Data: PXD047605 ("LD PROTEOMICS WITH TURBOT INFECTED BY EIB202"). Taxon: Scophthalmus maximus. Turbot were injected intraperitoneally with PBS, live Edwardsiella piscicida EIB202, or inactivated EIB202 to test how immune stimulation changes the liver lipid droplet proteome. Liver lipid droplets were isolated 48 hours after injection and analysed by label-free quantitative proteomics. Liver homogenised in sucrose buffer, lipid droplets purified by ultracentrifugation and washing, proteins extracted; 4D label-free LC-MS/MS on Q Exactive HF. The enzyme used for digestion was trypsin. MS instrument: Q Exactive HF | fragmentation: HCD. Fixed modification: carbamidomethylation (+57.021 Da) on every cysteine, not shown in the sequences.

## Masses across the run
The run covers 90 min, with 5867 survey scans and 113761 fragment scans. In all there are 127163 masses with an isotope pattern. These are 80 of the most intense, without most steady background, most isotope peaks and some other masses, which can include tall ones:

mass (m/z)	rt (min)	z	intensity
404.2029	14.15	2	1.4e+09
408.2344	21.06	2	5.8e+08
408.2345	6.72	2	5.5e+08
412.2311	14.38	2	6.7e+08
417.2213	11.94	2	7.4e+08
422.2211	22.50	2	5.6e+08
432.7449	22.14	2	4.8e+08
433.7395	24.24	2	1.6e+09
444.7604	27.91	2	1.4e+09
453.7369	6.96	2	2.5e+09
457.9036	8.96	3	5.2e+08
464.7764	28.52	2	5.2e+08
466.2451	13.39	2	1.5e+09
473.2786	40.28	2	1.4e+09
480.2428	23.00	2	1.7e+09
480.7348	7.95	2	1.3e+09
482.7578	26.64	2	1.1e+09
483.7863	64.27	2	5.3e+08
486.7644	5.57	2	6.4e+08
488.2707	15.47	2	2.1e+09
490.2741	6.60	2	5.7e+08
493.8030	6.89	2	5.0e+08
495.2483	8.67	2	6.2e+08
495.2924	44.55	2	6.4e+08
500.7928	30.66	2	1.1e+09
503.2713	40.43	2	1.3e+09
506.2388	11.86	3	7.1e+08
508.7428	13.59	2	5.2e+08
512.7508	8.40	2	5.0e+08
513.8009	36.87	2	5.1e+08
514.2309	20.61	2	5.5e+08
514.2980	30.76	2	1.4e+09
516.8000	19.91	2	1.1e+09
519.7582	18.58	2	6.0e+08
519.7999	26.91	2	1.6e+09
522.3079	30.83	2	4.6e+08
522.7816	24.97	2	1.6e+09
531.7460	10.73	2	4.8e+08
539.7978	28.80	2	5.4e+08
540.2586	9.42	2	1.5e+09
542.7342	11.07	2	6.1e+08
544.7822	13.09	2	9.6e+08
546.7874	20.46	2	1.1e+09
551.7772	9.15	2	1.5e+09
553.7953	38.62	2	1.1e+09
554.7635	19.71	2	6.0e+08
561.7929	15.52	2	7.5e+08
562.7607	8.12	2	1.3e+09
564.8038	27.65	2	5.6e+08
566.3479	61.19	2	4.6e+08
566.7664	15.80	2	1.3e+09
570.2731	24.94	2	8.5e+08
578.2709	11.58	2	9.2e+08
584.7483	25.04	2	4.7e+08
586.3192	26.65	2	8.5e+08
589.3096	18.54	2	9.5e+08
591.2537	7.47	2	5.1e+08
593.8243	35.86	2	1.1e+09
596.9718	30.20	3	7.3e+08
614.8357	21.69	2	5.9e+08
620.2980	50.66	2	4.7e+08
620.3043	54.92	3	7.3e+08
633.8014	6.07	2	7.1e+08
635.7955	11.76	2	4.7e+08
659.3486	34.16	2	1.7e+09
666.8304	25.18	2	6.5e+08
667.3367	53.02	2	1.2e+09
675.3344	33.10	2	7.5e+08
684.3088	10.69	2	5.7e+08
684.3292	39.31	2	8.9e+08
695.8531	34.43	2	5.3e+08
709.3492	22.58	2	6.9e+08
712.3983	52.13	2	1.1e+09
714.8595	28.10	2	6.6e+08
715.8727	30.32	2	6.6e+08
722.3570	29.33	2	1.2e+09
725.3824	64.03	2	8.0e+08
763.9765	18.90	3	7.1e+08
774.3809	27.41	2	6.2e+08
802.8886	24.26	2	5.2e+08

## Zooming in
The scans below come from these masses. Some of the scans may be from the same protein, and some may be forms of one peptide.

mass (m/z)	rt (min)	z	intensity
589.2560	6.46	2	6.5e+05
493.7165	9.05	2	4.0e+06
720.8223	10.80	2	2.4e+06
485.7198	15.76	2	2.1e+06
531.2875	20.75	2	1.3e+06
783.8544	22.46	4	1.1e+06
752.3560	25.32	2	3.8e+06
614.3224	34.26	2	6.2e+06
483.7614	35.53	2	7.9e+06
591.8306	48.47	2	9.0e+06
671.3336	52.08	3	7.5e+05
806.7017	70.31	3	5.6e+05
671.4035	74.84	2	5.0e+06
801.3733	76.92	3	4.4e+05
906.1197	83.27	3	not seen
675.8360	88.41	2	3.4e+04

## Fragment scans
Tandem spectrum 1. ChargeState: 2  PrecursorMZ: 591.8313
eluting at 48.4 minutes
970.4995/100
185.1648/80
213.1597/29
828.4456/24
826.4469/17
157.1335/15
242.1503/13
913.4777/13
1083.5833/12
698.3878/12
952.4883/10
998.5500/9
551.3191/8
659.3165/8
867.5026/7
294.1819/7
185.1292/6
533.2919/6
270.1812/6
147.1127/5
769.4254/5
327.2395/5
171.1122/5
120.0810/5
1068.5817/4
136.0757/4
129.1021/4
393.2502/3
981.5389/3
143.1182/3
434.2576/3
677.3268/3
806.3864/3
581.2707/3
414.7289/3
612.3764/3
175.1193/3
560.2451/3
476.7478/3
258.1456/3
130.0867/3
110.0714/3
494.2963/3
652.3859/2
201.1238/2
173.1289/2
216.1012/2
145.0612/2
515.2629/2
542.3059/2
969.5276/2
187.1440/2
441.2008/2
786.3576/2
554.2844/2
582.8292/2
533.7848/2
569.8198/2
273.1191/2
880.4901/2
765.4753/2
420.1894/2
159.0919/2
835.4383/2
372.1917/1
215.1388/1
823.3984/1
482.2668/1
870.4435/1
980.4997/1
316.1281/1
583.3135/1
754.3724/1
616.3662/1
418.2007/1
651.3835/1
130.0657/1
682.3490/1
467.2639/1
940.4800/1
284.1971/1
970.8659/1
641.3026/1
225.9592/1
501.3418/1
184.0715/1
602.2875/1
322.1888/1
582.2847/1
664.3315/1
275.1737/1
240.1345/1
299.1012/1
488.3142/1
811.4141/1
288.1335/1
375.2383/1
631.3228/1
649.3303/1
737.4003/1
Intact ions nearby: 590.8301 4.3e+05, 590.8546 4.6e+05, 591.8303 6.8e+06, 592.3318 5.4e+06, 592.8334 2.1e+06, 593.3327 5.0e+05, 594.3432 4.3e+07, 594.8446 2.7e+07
Peptide: VLGSGAFGTVFK
Probability: 99%
From: Receptor protein-tyrosine kinase (A0A8D3DI50)
Assigned peaks: 120.0810: imm(F); 129.1021: y1-H2O; 130.0867: y1-NH3; 143.1182: int LG-CO; 145.0612: int GS; 147.1127: y1; 171.1122: int LG; 173.1289: int TV-CO; 185.1648: a2; 201.1238: int TV; 213.1597: b2; 240.1345: int LGS-H2O; 258.1456: int LGS; 270.1812: b3; 273.1191: int GSGA; 294.1819: y2; 375.2383: y3-H2O; 393.2502: y3; 467.2639: b6-H2O; 476.7478: y10-H2O++; 494.2963: y4; 533.2919: y11-H2O++; 533.7848: y11-NH3++; 551.3191: y5; 582.8292: p-H2O++; 583.3135: p-NH3++; 698.3878: y6; 769.4254: y7; 826.4469: y8; 913.4777: y9; 952.4883: y10-H2O; 970.4995: y10; 1083.5833: y11
Probable co-eluting peptide: AIGLPDDLIQK [z=2] - 185.1292: b2; 242.1503: b3; 275.1737: y2; 501.3418: y4; 616.3662: y5; 828.4456: y7; 998.5500: y9

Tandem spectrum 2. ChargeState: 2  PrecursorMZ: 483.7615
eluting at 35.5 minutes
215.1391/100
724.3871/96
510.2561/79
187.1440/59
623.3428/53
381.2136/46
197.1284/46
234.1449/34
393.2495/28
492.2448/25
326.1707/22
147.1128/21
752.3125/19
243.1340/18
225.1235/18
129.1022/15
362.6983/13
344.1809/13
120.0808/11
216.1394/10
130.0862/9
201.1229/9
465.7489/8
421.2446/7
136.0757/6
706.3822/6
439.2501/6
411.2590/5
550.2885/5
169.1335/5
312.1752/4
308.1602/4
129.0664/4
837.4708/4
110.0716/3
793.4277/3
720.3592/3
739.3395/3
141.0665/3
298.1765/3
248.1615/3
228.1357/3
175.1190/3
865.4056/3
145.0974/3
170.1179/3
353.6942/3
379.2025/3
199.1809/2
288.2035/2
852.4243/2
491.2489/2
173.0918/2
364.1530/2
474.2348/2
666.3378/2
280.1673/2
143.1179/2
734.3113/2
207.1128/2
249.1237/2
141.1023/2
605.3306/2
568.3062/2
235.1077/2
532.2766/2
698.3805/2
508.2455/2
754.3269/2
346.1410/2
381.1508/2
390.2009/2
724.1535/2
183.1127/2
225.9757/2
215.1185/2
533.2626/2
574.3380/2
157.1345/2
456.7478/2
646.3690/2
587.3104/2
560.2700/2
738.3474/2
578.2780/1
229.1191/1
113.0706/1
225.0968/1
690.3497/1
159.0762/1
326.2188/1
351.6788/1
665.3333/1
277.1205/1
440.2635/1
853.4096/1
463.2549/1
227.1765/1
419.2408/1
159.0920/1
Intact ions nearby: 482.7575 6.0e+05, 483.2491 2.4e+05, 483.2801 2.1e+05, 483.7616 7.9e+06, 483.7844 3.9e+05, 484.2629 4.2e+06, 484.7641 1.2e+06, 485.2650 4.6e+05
Peptide: ELTLEFSK
Probability: 99%
From: Receptor protein-tyrosine kinase (A0A8D3DI50)
Assigned peaks: 120.0808: imm(F); 129.1022: y1-H2O; 130.0862: y1-NH3; 147.1128: y1; 207.1128: int FS-CO; 215.1391: a2; 225.1235: b2-H2O; 234.1449: y2; 235.1077: int FS; 243.1340: b2; 249.1237: int EF-CO; 277.1205: int EF; 312.1752: y5++; 326.1707: b3-H2O; 344.1809: b3; 346.1410: int EFS-H2O; 353.6942: y6-H2O++; 362.6983: y6++; 364.1530: int EFS; 381.2136: y3; 390.2009: int LEF; 419.2408: y7++; 491.2489: int TLEF; 492.2448: y4-H2O; 510.2561: y4; 605.3306: y5-H2O; 623.3428: y5; 706.3822: y6-H2O; 724.3871: y6; 837.4708: y7

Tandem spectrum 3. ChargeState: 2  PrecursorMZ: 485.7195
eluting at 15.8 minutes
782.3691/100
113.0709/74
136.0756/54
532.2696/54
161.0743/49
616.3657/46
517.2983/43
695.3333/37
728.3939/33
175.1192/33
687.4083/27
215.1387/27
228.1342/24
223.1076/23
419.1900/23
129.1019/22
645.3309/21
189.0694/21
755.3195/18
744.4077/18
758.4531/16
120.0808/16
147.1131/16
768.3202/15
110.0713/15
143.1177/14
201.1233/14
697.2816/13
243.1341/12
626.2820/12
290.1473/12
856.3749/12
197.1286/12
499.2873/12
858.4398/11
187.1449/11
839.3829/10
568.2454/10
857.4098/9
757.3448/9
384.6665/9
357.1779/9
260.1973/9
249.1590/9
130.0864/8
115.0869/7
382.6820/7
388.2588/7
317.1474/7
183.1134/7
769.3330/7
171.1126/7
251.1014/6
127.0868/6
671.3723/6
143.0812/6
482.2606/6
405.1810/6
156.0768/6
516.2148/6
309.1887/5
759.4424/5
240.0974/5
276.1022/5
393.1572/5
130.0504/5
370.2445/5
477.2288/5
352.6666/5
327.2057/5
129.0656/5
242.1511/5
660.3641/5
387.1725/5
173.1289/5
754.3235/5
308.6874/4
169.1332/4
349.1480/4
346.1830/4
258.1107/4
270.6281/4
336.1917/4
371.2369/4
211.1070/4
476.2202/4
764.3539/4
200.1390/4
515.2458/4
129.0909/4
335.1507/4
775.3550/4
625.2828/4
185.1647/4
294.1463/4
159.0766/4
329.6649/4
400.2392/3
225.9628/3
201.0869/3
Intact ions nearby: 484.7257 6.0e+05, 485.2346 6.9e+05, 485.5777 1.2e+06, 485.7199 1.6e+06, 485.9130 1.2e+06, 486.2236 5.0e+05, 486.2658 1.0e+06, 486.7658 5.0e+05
Peptide: GMSYLEDR
Probability: 99%
From: Receptor protein-tyrosine kinase (A0A8D3DI50)
Assigned peaks: 136.0756: imm(Y); 161.0743: a2; 175.1192: y1; 189.0694: b2; 276.1022: b3; 290.1473: y2; 382.6820: y6-H2O++; 419.1900: y3; 515.2458: y4-NH3; 532.2696: y4; 695.3333: y5; 764.3539: y6-H2O; 782.3691: y6

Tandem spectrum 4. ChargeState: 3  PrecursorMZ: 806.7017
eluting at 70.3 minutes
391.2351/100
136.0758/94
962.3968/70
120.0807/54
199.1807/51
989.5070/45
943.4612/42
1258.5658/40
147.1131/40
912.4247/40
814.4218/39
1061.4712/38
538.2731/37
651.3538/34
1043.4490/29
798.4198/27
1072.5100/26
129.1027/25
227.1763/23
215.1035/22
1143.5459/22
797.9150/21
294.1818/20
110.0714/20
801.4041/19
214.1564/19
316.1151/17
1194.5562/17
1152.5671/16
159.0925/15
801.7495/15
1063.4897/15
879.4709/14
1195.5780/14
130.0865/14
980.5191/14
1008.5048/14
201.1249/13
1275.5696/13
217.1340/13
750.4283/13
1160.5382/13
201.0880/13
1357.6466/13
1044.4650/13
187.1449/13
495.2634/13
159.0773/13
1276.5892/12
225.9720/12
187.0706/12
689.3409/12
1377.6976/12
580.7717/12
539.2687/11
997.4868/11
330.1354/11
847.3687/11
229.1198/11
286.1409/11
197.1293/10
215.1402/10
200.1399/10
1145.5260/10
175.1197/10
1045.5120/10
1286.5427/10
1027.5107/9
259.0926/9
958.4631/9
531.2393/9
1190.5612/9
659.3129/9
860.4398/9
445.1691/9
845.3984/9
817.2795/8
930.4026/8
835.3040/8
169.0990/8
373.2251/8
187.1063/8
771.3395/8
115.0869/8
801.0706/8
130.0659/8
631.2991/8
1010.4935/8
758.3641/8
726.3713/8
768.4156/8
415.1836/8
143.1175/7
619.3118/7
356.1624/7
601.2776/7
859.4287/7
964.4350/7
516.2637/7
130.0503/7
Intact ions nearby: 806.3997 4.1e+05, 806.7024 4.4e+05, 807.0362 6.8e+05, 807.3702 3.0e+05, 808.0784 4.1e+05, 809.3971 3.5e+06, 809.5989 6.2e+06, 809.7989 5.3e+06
Peptide: LLSSDDTDDVVDAEEYLM[+15.9949]PFK
Probability: 99%
From: Receptor protein-tyrosine kinase (A0A8D3DI50)
Assigned peaks: 120.0807: imm(F); 129.1027: y1-H2O; 130.0865: y1-NH3; 136.0758: imm(Y); 147.1131: y1; 159.0773: int DA-CO; 187.0706: int DA; 199.1807: a2; 201.0880: int AE; 201.1249: int LS; 215.1035: int DV; 227.1763: b2; 259.0926: int EE; 286.1409: int VDA; 294.1818: y2; 316.1151: int DAE; 373.2251: y3-H2O; 391.2351: y3; 415.1836: int VDAE; 516.2637: b5; 538.2731: y4; 631.2991: b6; 651.3538: y5; 814.4218: y6; 847.3687: b8; 943.4612: y7; 962.3968: b9; 1008.5048: y8-CH4SO; 1043.4490: b10-H2O; 1061.4712: b10; 1072.5100: y8; 1143.5459: y9; 1160.5382: b11; 1258.5658: y10; 1275.5696: b12; 1357.6466: y11

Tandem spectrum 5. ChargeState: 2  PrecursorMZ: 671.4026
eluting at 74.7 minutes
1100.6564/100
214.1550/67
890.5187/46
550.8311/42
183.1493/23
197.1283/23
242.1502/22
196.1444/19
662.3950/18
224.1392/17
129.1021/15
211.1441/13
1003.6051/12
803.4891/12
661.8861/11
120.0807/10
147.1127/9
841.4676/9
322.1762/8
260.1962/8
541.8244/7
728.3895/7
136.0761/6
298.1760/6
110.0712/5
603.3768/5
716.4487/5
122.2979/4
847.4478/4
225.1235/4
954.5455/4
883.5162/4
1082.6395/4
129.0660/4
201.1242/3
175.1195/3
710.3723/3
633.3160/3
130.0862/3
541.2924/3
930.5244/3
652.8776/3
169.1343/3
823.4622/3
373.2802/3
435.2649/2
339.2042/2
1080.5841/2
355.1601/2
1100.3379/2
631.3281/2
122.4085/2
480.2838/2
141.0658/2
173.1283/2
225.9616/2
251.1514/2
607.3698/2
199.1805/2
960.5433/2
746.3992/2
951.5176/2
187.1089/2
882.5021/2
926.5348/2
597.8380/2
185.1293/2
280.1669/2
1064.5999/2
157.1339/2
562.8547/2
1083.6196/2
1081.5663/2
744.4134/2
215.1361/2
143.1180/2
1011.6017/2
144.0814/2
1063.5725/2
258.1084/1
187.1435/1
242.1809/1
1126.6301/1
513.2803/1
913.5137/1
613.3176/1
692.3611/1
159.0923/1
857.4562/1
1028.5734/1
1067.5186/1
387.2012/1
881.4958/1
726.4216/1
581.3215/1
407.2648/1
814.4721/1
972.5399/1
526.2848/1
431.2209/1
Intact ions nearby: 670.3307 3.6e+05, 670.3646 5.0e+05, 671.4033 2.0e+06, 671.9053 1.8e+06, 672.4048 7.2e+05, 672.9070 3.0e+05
Peptide: QLPLSSLTEILK
Probability: 99%
From: Receptor protein-tyrosine kinase (A0A8D3DI50)
Assigned peaks: 129.1021: y1-H2O; 130.0862: y1-NH3; 147.1127: y1; 173.1283: int LS-CO; 183.1493: int LP-CO; 201.1242: int LS; 211.1441: int LP; 214.1550: a2; 224.1392: b2-H2O; 225.1235: b2-NH3; 242.1502: b2; 260.1962: y2; 280.1669: int PLS-H2O; 298.1760: int PLS; 322.1762: b3-NH3; 339.2042: b3; 373.2802: y3; 435.2649: b4-NH3; 541.8244: y10-H2O++; 550.8311: y10++; 603.3768: y5; 607.3698: y11++; 662.3950: p-H2O++; 716.4487: y6; 803.4891: y7; 823.4622: b8-NH3; 890.5187: y8; 951.5176: b9-H2O; 1003.6051: y9; 1064.5999: b10-H2O; 1082.6395: y10-H2O; 1083.6196: y10-NH3; 1100.6564: y10

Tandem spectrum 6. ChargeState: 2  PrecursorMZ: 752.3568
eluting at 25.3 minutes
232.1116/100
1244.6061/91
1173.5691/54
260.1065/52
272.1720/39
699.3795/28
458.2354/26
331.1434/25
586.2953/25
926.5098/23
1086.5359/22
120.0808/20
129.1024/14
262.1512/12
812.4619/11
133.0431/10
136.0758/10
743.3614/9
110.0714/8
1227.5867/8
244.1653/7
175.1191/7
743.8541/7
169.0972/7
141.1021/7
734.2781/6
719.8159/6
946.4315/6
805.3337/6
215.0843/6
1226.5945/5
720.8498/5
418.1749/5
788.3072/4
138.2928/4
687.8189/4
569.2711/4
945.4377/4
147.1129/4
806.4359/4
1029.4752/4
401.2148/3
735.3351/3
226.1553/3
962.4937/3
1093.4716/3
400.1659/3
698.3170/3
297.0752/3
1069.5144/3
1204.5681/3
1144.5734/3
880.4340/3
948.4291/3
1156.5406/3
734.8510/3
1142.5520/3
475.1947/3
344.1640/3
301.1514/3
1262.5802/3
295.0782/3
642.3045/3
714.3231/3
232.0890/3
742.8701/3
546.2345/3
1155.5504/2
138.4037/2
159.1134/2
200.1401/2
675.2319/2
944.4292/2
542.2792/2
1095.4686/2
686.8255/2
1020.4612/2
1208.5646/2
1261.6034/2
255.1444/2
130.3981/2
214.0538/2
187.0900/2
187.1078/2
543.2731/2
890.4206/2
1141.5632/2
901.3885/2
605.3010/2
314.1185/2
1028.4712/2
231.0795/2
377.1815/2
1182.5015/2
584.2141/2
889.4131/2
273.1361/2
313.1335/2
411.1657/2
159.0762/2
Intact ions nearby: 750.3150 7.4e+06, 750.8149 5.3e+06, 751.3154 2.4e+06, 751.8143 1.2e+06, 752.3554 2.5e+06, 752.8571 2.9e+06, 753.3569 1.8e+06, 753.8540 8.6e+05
Peptide: CVASCNLLQGEPR
Probability: 99%
From: Receptor protein-tyrosine kinase (A0A8D3DI50)
Assigned peaks: 133.0431: a1; 159.0762: int AS; 175.1191: y1; 232.1116: a2; 255.1444: y2-NH3; 260.1065: b2; 272.1720: y2; 313.1335: b3-H2O; 331.1434: b3; 400.1659: b4-H2O; 401.2148: y3; 418.1749: b4; 458.2354: y4; 475.1947: int SCNL; 569.2711: y5-NH3; 586.2953: y5; 699.3795: y6; 788.3072: b7-NH3; 805.3337: b7; 812.4619: y7; 901.3885: b8-NH3; 926.5098: y8; 1028.4712: b9-H2O; 1069.5144: y9-NH3; 1086.5359: y9; 1155.5504: y10-H2O; 1156.5406: y10-NH3; 1173.5691: y10; 1226.5945: y11-H2O; 1227.5867: y11-NH3; 1244.6061: y11

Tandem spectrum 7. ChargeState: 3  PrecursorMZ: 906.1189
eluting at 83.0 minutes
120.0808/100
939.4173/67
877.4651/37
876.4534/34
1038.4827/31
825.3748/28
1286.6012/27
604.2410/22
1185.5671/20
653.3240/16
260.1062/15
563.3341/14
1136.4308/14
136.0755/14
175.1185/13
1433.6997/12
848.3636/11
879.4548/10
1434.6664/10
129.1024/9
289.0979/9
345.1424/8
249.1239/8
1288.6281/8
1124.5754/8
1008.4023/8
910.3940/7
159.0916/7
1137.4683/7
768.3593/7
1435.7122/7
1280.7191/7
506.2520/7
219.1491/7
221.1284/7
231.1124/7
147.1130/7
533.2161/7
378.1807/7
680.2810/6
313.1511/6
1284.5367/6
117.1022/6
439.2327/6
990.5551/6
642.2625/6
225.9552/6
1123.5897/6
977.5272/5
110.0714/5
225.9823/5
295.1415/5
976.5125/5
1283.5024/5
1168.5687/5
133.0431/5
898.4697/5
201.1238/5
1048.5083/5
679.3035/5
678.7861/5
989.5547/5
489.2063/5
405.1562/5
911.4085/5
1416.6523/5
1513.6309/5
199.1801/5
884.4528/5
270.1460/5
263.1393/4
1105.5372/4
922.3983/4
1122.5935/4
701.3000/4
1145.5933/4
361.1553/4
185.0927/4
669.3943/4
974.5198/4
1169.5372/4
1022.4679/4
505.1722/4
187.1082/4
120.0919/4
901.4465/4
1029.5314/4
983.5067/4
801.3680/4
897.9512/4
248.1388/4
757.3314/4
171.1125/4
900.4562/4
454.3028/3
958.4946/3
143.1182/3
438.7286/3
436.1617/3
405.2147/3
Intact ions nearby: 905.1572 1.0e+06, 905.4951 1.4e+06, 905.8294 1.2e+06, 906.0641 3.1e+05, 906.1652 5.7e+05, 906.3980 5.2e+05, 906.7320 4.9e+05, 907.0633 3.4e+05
Peptide: no confident match

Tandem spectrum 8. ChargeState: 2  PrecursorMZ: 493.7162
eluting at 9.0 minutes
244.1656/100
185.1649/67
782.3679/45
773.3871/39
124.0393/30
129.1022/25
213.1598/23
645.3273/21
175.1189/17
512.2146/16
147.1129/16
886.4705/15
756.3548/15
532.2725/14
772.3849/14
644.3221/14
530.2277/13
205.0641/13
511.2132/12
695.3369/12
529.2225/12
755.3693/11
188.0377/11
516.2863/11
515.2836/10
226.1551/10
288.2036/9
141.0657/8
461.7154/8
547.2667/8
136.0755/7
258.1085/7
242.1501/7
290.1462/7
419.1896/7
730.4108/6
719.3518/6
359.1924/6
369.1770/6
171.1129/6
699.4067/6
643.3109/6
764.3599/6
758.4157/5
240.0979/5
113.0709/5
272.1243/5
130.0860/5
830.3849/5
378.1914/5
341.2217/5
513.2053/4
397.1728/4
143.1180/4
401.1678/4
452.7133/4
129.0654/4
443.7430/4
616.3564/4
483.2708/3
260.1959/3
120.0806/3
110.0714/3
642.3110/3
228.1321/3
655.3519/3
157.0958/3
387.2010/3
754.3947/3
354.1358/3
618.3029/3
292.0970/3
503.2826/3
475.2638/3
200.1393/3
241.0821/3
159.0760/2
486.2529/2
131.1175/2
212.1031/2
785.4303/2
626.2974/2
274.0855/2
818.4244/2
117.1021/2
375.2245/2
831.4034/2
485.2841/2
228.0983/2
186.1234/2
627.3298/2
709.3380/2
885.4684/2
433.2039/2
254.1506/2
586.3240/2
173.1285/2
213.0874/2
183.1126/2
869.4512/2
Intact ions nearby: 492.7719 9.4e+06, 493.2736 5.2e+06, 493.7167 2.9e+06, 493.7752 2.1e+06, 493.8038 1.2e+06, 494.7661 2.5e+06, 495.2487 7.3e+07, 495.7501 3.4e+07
Compared with scan 3, this peptide measures about 15.99 Da heavier. Recurring here: scan 3's y1, y2, y3, y4, y5 and y6. Moved by the same mass: that scan's b2 to 205.0641, b3 to 292.0970.
Peptide: GM[+15.9949]SYLEDR
Probability: 99%
From: Receptor protein-tyrosine kinase (A0A8D3DI50)
Assigned peaks: 136.0755: imm(Y); 141.0657: b2-CH4SO; 175.1189: y1; 205.0641: b2; 228.0983: b3-CH4SO; 274.0855: b3-H2O; 290.1462: y2; 292.0970: b3; 419.1896: y3; 461.7154: p-CH4SO++; 532.2725: y4; 695.3369: y5; 764.3599: y6-H2O; 782.3679: y6
Probable co-eluting peptide: VLQEGVDPK [z=2] - 147.1129: y1; 213.1598: b2; 244.1656: y2; 359.1924: y3; 515.2836: y5; 644.3221: y6; 772.3849: y7; 885.4684: y8

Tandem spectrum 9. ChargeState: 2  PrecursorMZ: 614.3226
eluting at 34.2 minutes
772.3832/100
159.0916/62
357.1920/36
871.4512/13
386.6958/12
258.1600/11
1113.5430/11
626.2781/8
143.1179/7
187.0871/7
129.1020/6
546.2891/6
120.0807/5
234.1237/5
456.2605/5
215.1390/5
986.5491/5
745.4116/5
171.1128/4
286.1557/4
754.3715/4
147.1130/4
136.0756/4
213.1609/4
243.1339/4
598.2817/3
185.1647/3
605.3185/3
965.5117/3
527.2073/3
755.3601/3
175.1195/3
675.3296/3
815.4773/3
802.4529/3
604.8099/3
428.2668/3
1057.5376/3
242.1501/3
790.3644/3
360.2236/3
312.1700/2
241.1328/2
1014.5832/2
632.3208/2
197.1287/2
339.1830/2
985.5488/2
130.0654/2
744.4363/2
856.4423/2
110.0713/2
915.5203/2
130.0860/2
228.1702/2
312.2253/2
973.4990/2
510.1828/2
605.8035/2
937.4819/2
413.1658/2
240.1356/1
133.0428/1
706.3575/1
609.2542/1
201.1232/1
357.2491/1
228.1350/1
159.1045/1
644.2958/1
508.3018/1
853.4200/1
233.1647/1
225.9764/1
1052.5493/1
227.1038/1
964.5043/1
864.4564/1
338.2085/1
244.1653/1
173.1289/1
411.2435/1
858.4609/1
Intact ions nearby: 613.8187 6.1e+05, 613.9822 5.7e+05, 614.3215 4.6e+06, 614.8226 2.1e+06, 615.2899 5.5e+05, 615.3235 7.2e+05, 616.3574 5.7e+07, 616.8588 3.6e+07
Peptide: GLWVPEGENVK
Probability: 99%
From: Receptor protein-tyrosine kinase (A0A8D3DI50)
Assigned peaks: 129.1020: y1-H2O; 130.0860: y1-NH3; 143.1179: a2; 147.1130: y1; 159.0916: imm(W); 171.1128: b2; 197.1287: int VP; 227.1038: int PE; 228.1702: y2-H2O; 258.1600: int WV-CO; 286.1557: int WV; 339.1830: b3-H2O; 357.1920: b3; 360.2236: y3; 386.6958: y7++; 413.1658: int PEGE; 428.2668: a4; 456.2605: b4; 527.2073: int PEGEN; 546.2891: y5; 605.3185: p-H2O++; 605.8035: p-NH3++; 626.2781: int PEGENV; 675.3296: y6; 754.3715: y7-H2O; 755.3601: y7-NH3; 772.3832: y7; 871.4512: y8; 1057.5376: y9

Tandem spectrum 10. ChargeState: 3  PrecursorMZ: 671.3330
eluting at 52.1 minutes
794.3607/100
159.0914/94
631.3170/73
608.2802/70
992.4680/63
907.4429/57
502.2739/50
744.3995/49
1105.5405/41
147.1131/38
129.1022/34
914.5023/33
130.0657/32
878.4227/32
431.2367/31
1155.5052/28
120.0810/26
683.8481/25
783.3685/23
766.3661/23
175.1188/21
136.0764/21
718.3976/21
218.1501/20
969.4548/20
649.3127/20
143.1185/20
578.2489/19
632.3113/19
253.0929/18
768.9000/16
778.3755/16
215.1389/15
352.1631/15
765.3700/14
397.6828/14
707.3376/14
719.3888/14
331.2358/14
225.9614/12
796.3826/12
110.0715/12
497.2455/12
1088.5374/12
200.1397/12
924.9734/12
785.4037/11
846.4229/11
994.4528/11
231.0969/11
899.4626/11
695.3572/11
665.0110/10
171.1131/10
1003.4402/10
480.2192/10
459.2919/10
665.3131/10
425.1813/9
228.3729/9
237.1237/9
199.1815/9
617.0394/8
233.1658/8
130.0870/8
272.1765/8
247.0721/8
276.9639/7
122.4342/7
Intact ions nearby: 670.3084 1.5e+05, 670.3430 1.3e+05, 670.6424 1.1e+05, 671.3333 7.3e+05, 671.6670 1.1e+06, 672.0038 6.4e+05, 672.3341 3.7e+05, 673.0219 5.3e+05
Peptide: DHVGAQWLLNCCVQIAK
Probability: 99%
From: Receptor protein-tyrosine kinase (A0A8D3DI50)
Assigned peaks: 110.0715: imm(H); 129.1022: y1-H2O; 130.0870: y1-NH3; 147.1131: y1; 159.0914: imm(W); 200.1397: y2-H2O; 218.1501: y2; 253.0929: b2; 331.2358: y3; 352.1631: b3; 397.6828: b7++; 459.2919: y4; 480.2192: b5; 608.2802: b6; 718.3976: y6; 766.3661: a7; 794.3607: b7; 878.4227: y7; 907.4429: b8; 992.4680: y8; 1088.5374: y9-NH3; 1105.5405: y9
Probable co-eluting peptide: SEHAVTSAWEGLLEAGQAR [z=3] - 175.1188: y1; 425.1813: b4; 431.2367: y4; 502.2739: y5; 631.3170: y6; 744.3995: y7; 783.3685: b8; 914.5023: y9; 1155.5052: b11

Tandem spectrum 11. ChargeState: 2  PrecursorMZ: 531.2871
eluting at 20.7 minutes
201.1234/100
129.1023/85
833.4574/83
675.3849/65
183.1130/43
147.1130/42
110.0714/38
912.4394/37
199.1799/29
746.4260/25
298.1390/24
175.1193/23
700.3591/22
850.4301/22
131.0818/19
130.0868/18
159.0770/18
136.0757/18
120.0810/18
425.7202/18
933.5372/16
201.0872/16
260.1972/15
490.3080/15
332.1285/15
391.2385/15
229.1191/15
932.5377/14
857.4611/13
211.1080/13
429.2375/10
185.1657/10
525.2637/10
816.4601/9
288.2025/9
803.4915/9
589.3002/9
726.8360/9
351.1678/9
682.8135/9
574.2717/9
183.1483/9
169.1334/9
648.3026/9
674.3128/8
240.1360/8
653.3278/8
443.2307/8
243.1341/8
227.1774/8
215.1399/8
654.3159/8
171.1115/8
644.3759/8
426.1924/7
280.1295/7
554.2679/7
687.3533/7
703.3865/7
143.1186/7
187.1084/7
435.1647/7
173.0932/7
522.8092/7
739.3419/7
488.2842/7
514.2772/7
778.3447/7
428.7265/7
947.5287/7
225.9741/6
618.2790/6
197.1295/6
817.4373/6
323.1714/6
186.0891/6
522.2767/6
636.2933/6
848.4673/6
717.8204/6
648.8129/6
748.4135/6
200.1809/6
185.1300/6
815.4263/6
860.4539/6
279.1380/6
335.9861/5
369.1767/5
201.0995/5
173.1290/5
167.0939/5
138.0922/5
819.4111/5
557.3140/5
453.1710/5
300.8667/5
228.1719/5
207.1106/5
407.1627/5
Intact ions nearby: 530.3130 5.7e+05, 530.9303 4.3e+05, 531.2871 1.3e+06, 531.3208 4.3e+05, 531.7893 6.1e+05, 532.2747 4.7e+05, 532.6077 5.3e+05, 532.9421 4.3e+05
Peptide: EVSAGQVMLK
Probability: 99%
From: Receptor protein-tyrosine kinase (A0A8D3DI50)
Assigned peaks: 129.1023: y1-H2O; 130.0868: y1-NH3; 147.1130: y1; 201.1234: a2; 211.1080: b2-H2O; 229.1191: b2; 260.1972: y2; 298.1390: b3-H2O; 369.1767: b4-H2O; 391.2385: y3; 490.3080: y4; 653.3278: b7-H2O; 654.3159: b7-NH3; 675.3849: y6; 746.4260: y7; 833.4574: y8

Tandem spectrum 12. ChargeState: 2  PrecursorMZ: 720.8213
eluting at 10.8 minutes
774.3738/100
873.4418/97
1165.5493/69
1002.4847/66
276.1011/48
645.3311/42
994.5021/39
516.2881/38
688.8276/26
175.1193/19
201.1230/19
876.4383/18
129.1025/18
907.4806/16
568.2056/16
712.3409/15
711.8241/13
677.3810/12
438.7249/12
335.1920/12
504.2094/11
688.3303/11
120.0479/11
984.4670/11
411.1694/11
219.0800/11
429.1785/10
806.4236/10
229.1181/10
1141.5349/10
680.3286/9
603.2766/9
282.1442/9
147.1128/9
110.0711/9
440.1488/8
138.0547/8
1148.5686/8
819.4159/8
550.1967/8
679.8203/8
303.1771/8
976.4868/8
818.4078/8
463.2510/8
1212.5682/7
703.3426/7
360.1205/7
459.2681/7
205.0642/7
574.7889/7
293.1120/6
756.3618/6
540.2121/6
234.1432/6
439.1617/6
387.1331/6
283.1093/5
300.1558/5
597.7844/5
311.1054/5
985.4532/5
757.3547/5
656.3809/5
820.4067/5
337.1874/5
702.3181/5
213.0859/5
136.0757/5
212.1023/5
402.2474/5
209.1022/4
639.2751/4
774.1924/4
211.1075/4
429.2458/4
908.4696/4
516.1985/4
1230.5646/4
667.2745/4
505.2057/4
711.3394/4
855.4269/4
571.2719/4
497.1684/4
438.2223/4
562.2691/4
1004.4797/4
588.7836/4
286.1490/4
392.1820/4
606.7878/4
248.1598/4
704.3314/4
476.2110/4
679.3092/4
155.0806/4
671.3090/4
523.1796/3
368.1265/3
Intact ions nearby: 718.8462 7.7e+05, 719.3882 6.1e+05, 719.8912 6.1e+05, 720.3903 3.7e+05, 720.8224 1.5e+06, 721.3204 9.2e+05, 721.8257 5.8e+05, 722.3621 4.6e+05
Peptide: AGM[+15.9949]YEVEEGGVQR
Probability: 90%
From: Receptor protein-tyrosine kinase (A0A8D3DI50)
Assigned peaks: 136.0757: imm(Y); 175.1193: y1; 201.1230: int EV-CO; 205.0642: int GM[+15.9949]; 211.1075: int EV-H2O; 212.1023: b3-CH4SO; 229.1181: int EV; 276.1011: b3; 283.1093: int M[+15.9949]Y-CO; 286.1490: y2-NH3; 293.1120: int YE; 303.1771: y2; 311.1054: int M[+15.9949]Y; 368.1265: int GM[+15.9949]Y; 392.1820: int YEV; 402.2474: y3; 411.1694: a4; 439.1617: b4; 440.1488: int M[+15.9949]YE; 459.2681: y4; 497.1684: int GM[+15.9949]YE; 504.2094: b5-CH4SO; 516.2881: y5; 540.2121: a5; 550.1967: b5-H2O; 568.2056: b5; 603.2766: b6-CH4SO; 645.3311: y6; 667.2745: b6; 688.8276: p-CH4SO++; 711.8241: p-H2O++; 756.3618: y7-H2O; 774.3738: y7; 855.4269: y8-H2O; 873.4418: y8; 984.4670: y9-H2O; 985.4532: y9-NH3; 1002.4847: y9; 1165.5493: y10

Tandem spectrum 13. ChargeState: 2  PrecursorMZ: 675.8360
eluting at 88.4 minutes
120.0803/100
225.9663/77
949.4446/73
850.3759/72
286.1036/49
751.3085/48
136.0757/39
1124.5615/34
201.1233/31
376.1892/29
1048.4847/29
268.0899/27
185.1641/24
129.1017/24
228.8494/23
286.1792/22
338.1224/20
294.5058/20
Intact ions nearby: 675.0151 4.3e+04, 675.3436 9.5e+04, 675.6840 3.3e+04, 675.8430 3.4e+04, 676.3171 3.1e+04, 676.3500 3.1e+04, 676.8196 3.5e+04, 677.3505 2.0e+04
Peptide: no reliable match

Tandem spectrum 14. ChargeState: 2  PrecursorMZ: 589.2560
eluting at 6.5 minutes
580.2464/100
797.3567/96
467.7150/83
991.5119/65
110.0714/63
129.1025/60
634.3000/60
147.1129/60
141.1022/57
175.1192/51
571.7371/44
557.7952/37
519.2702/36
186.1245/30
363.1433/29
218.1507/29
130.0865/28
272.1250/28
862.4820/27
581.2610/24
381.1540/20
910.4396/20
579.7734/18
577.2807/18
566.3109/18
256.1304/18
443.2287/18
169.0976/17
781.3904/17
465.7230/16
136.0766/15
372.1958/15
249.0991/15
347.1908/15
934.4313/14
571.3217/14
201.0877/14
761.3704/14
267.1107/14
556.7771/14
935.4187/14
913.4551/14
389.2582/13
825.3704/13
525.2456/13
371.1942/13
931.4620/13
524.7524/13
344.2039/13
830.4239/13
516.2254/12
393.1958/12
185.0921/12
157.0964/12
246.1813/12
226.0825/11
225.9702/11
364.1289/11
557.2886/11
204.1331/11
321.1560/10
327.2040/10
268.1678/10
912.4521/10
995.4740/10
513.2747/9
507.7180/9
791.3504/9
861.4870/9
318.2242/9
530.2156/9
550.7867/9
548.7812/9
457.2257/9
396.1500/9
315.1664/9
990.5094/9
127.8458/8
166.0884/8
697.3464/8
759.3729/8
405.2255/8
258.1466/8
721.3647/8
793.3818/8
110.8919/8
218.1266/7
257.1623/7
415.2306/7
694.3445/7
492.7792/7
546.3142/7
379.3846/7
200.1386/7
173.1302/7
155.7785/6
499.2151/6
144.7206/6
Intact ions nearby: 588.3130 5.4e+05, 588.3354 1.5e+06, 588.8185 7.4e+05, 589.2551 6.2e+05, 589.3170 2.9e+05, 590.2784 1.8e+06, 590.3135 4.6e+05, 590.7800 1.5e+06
Peptide: ENHYDNMVR
Probability: 99%
From: Receptor protein-tyrosine kinase (A0A8D3DI50)
Assigned peaks: 110.0714: imm(H); 136.0766: imm(Y); 175.1192: y1; 226.0825: b2-H2O; 257.1623: y2-NH3; 363.1433: b3-H2O; 364.1289: b3-NH3; 381.1540: b3; 405.2255: y3; 467.7150: y7++; 516.2254: y8-NH3++; 519.2702: y4; 580.2464: p-H2O++; 634.3000: y5; 797.3567: y6; 934.4313: y7

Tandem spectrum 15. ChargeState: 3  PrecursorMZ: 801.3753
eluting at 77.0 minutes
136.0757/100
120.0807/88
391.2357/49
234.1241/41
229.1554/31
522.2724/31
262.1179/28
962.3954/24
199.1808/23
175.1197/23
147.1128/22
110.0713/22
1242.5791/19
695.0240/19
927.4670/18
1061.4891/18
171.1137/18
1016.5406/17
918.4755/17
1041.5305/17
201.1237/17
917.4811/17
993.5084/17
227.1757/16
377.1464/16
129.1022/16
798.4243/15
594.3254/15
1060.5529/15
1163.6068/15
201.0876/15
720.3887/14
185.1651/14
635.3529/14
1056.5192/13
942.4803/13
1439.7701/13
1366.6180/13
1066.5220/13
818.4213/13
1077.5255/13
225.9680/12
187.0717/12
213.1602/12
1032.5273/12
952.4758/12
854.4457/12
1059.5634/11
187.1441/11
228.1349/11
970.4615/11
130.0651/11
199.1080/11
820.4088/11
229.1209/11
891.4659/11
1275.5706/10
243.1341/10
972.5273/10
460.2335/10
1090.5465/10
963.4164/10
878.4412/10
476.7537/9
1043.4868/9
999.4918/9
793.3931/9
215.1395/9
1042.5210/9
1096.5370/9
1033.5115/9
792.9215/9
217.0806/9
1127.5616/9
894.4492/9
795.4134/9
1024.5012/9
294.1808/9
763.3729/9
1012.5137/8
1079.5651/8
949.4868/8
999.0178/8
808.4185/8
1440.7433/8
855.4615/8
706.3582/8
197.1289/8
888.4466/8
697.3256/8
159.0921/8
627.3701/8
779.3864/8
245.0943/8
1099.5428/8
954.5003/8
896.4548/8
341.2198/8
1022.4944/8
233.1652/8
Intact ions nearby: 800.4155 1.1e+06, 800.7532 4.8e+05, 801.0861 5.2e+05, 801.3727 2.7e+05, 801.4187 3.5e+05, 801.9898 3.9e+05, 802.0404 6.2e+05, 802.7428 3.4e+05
Against scan 4, the neutral mass is about 15.98 Da lighter. Shared peaks include that scan's b2, b9, b12, y1, y2 and y3. Shifted by that mass: that scan's y6 to 798.4243, y7 to 927.4670, y8 to 1056.5192, y9 to 1127.5616, y10 to 1242.5791.
Peptide: LLSSDDTDDVVDAEEYLMPFK
Probability: 90%
From: Receptor protein-tyrosine kinase (A0A8D3DI50)
Assigned peaks: 120.0807: imm(F); 129.1022: y1-H2O; 136.0757: imm(Y); 147.1128: y1; 199.1808: a2; 227.1757: b2; 294.1808: y2; 391.2357: y3; 522.2724: y4; 635.3529: y5; 798.4243: y6; 927.4670: y7; 962.3954: b9; 1056.5192: y8; 1127.5616: y9; 1242.5791: y10; 1275.5706: b12

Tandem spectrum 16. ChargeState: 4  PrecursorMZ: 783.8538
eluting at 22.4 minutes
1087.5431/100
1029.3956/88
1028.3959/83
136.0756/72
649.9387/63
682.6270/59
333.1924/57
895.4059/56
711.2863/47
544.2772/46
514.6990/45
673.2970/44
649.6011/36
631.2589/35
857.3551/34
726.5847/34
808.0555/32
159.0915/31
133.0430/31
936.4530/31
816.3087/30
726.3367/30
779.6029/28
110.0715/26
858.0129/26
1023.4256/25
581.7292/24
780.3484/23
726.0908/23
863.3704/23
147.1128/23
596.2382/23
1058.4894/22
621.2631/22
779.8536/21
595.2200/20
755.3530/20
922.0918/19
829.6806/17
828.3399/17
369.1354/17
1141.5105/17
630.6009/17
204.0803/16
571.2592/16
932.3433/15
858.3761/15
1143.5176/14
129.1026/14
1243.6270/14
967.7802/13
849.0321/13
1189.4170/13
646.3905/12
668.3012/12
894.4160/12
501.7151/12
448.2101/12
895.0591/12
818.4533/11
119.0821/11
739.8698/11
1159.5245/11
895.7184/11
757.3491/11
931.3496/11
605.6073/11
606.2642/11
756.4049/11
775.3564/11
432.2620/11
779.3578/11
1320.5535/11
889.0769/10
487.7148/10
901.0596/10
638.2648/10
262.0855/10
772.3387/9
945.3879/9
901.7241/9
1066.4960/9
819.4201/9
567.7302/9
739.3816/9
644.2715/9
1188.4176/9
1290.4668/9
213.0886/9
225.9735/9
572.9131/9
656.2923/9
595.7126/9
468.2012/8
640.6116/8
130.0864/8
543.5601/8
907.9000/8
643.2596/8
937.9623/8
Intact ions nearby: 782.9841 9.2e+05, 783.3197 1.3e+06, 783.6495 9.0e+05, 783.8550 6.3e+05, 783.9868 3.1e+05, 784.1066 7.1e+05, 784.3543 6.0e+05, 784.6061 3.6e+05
Peptide: CAHVQDGPHCVPHCPHGVPGDGDTLVWK
Probability: 99%
From: Receptor protein-tyrosine kinase (A0A8D3DI50)
Assigned peaks: 110.0715: imm(H); 129.1026: y1-H2O; 130.0864: y1-NH3; 133.0430: a1; 147.1128: y1; 159.0915: imm(W); 204.0803: a2; 333.1924: y2; 369.1354: b3; 432.2620: y3; 468.2012: b4; 501.7151: b9++; 544.2772: y10++; 581.7292: b10++; 630.6009: b16+++; 631.2589: b11++; 646.3905: y5; 649.6011: b17+++; 649.9387: b17+++ isotope; 682.6270: b18+++; 711.2863: b6; 726.0908: y26++++; 726.3367: y26++++ isotope; 726.5847: y26++++ 2nd isotope; 739.3816: y14++; 772.3387: b21+++; 779.3578: p-H2O++++; 779.6029: p-NH3++++; 779.8536: p-NH3++++ isotope; 808.0555: y22+++; 818.4533: y7; 828.3399: b14++; 829.6806: b23+++; 863.3704: b24+++; 889.0769: y24+++; 901.0596: b25+++; 922.0918: y25+++; 936.4530: y17++; 945.3879: b16++; 967.7802: y26+++; 1023.4256: b18++; 1087.5431: y10; 1243.6270: y12

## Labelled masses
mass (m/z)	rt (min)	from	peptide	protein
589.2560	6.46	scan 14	ENHYDNMVR	Receptor protein-tyrosine kinase (A0A8D3DI50)
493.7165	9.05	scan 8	GM[+15.9949]SYLEDR	Receptor protein-tyrosine kinase (A0A8D3DI50)
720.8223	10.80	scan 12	AGM[+15.9949]YEVEEGGVQR	Receptor protein-tyrosine kinase (A0A8D3DI50)
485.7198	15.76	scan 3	GMSYLEDR	Receptor protein-tyrosine kinase (A0A8D3DI50)
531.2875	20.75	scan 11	EVSAGQVMLK	Receptor protein-tyrosine kinase (A0A8D3DI50)
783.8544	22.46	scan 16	CAHVQDGPHCVPHCPHGVPGDGDTLVWK	Receptor protein-tyrosine kinase (A0A8D3DI50)
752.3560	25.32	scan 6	CVASCNLLQGEPR	Receptor protein-tyrosine kinase (A0A8D3DI50)
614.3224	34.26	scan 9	GLWVPEGENVK	Receptor protein-tyrosine kinase (A0A8D3DI50)
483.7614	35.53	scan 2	ELTLEFSK	Receptor protein-tyrosine kinase (A0A8D3DI50)
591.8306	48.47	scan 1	VLGSGAFGTVFK	Receptor protein-tyrosine kinase (A0A8D3DI50)
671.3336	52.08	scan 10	DHVGAQWLLNCCVQIAK	Receptor protein-tyrosine kinase (A0A8D3DI50)
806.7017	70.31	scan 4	LLSSDDTDDVVDAEEYLM[+15.9949]PFK	Receptor protein-tyrosine kinase (A0A8D3DI50)
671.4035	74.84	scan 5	QLPLSSLTEILK	Receptor protein-tyrosine kinase (A0A8D3DI50)
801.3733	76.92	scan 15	LLSSDDTDDVVDAEEYLMPFK	Receptor protein-tyrosine kinase (A0A8D3DI50)
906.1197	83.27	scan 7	unassigned	-
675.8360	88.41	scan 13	unassigned	-

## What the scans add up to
- Scans 1, 2, 3, 4, 5, 6, 8, 9, 10, 11, 12, 14, 15 and 16: 12 peptides of Receptor protein-tyrosine kinase (A0A8D3DI50). These scans cover residues 39-47, 136-147, 231-243, 369-378, 448-460, 495-522, 593-615, 683-707, 839-846 and 875-895 of its 1059 residues.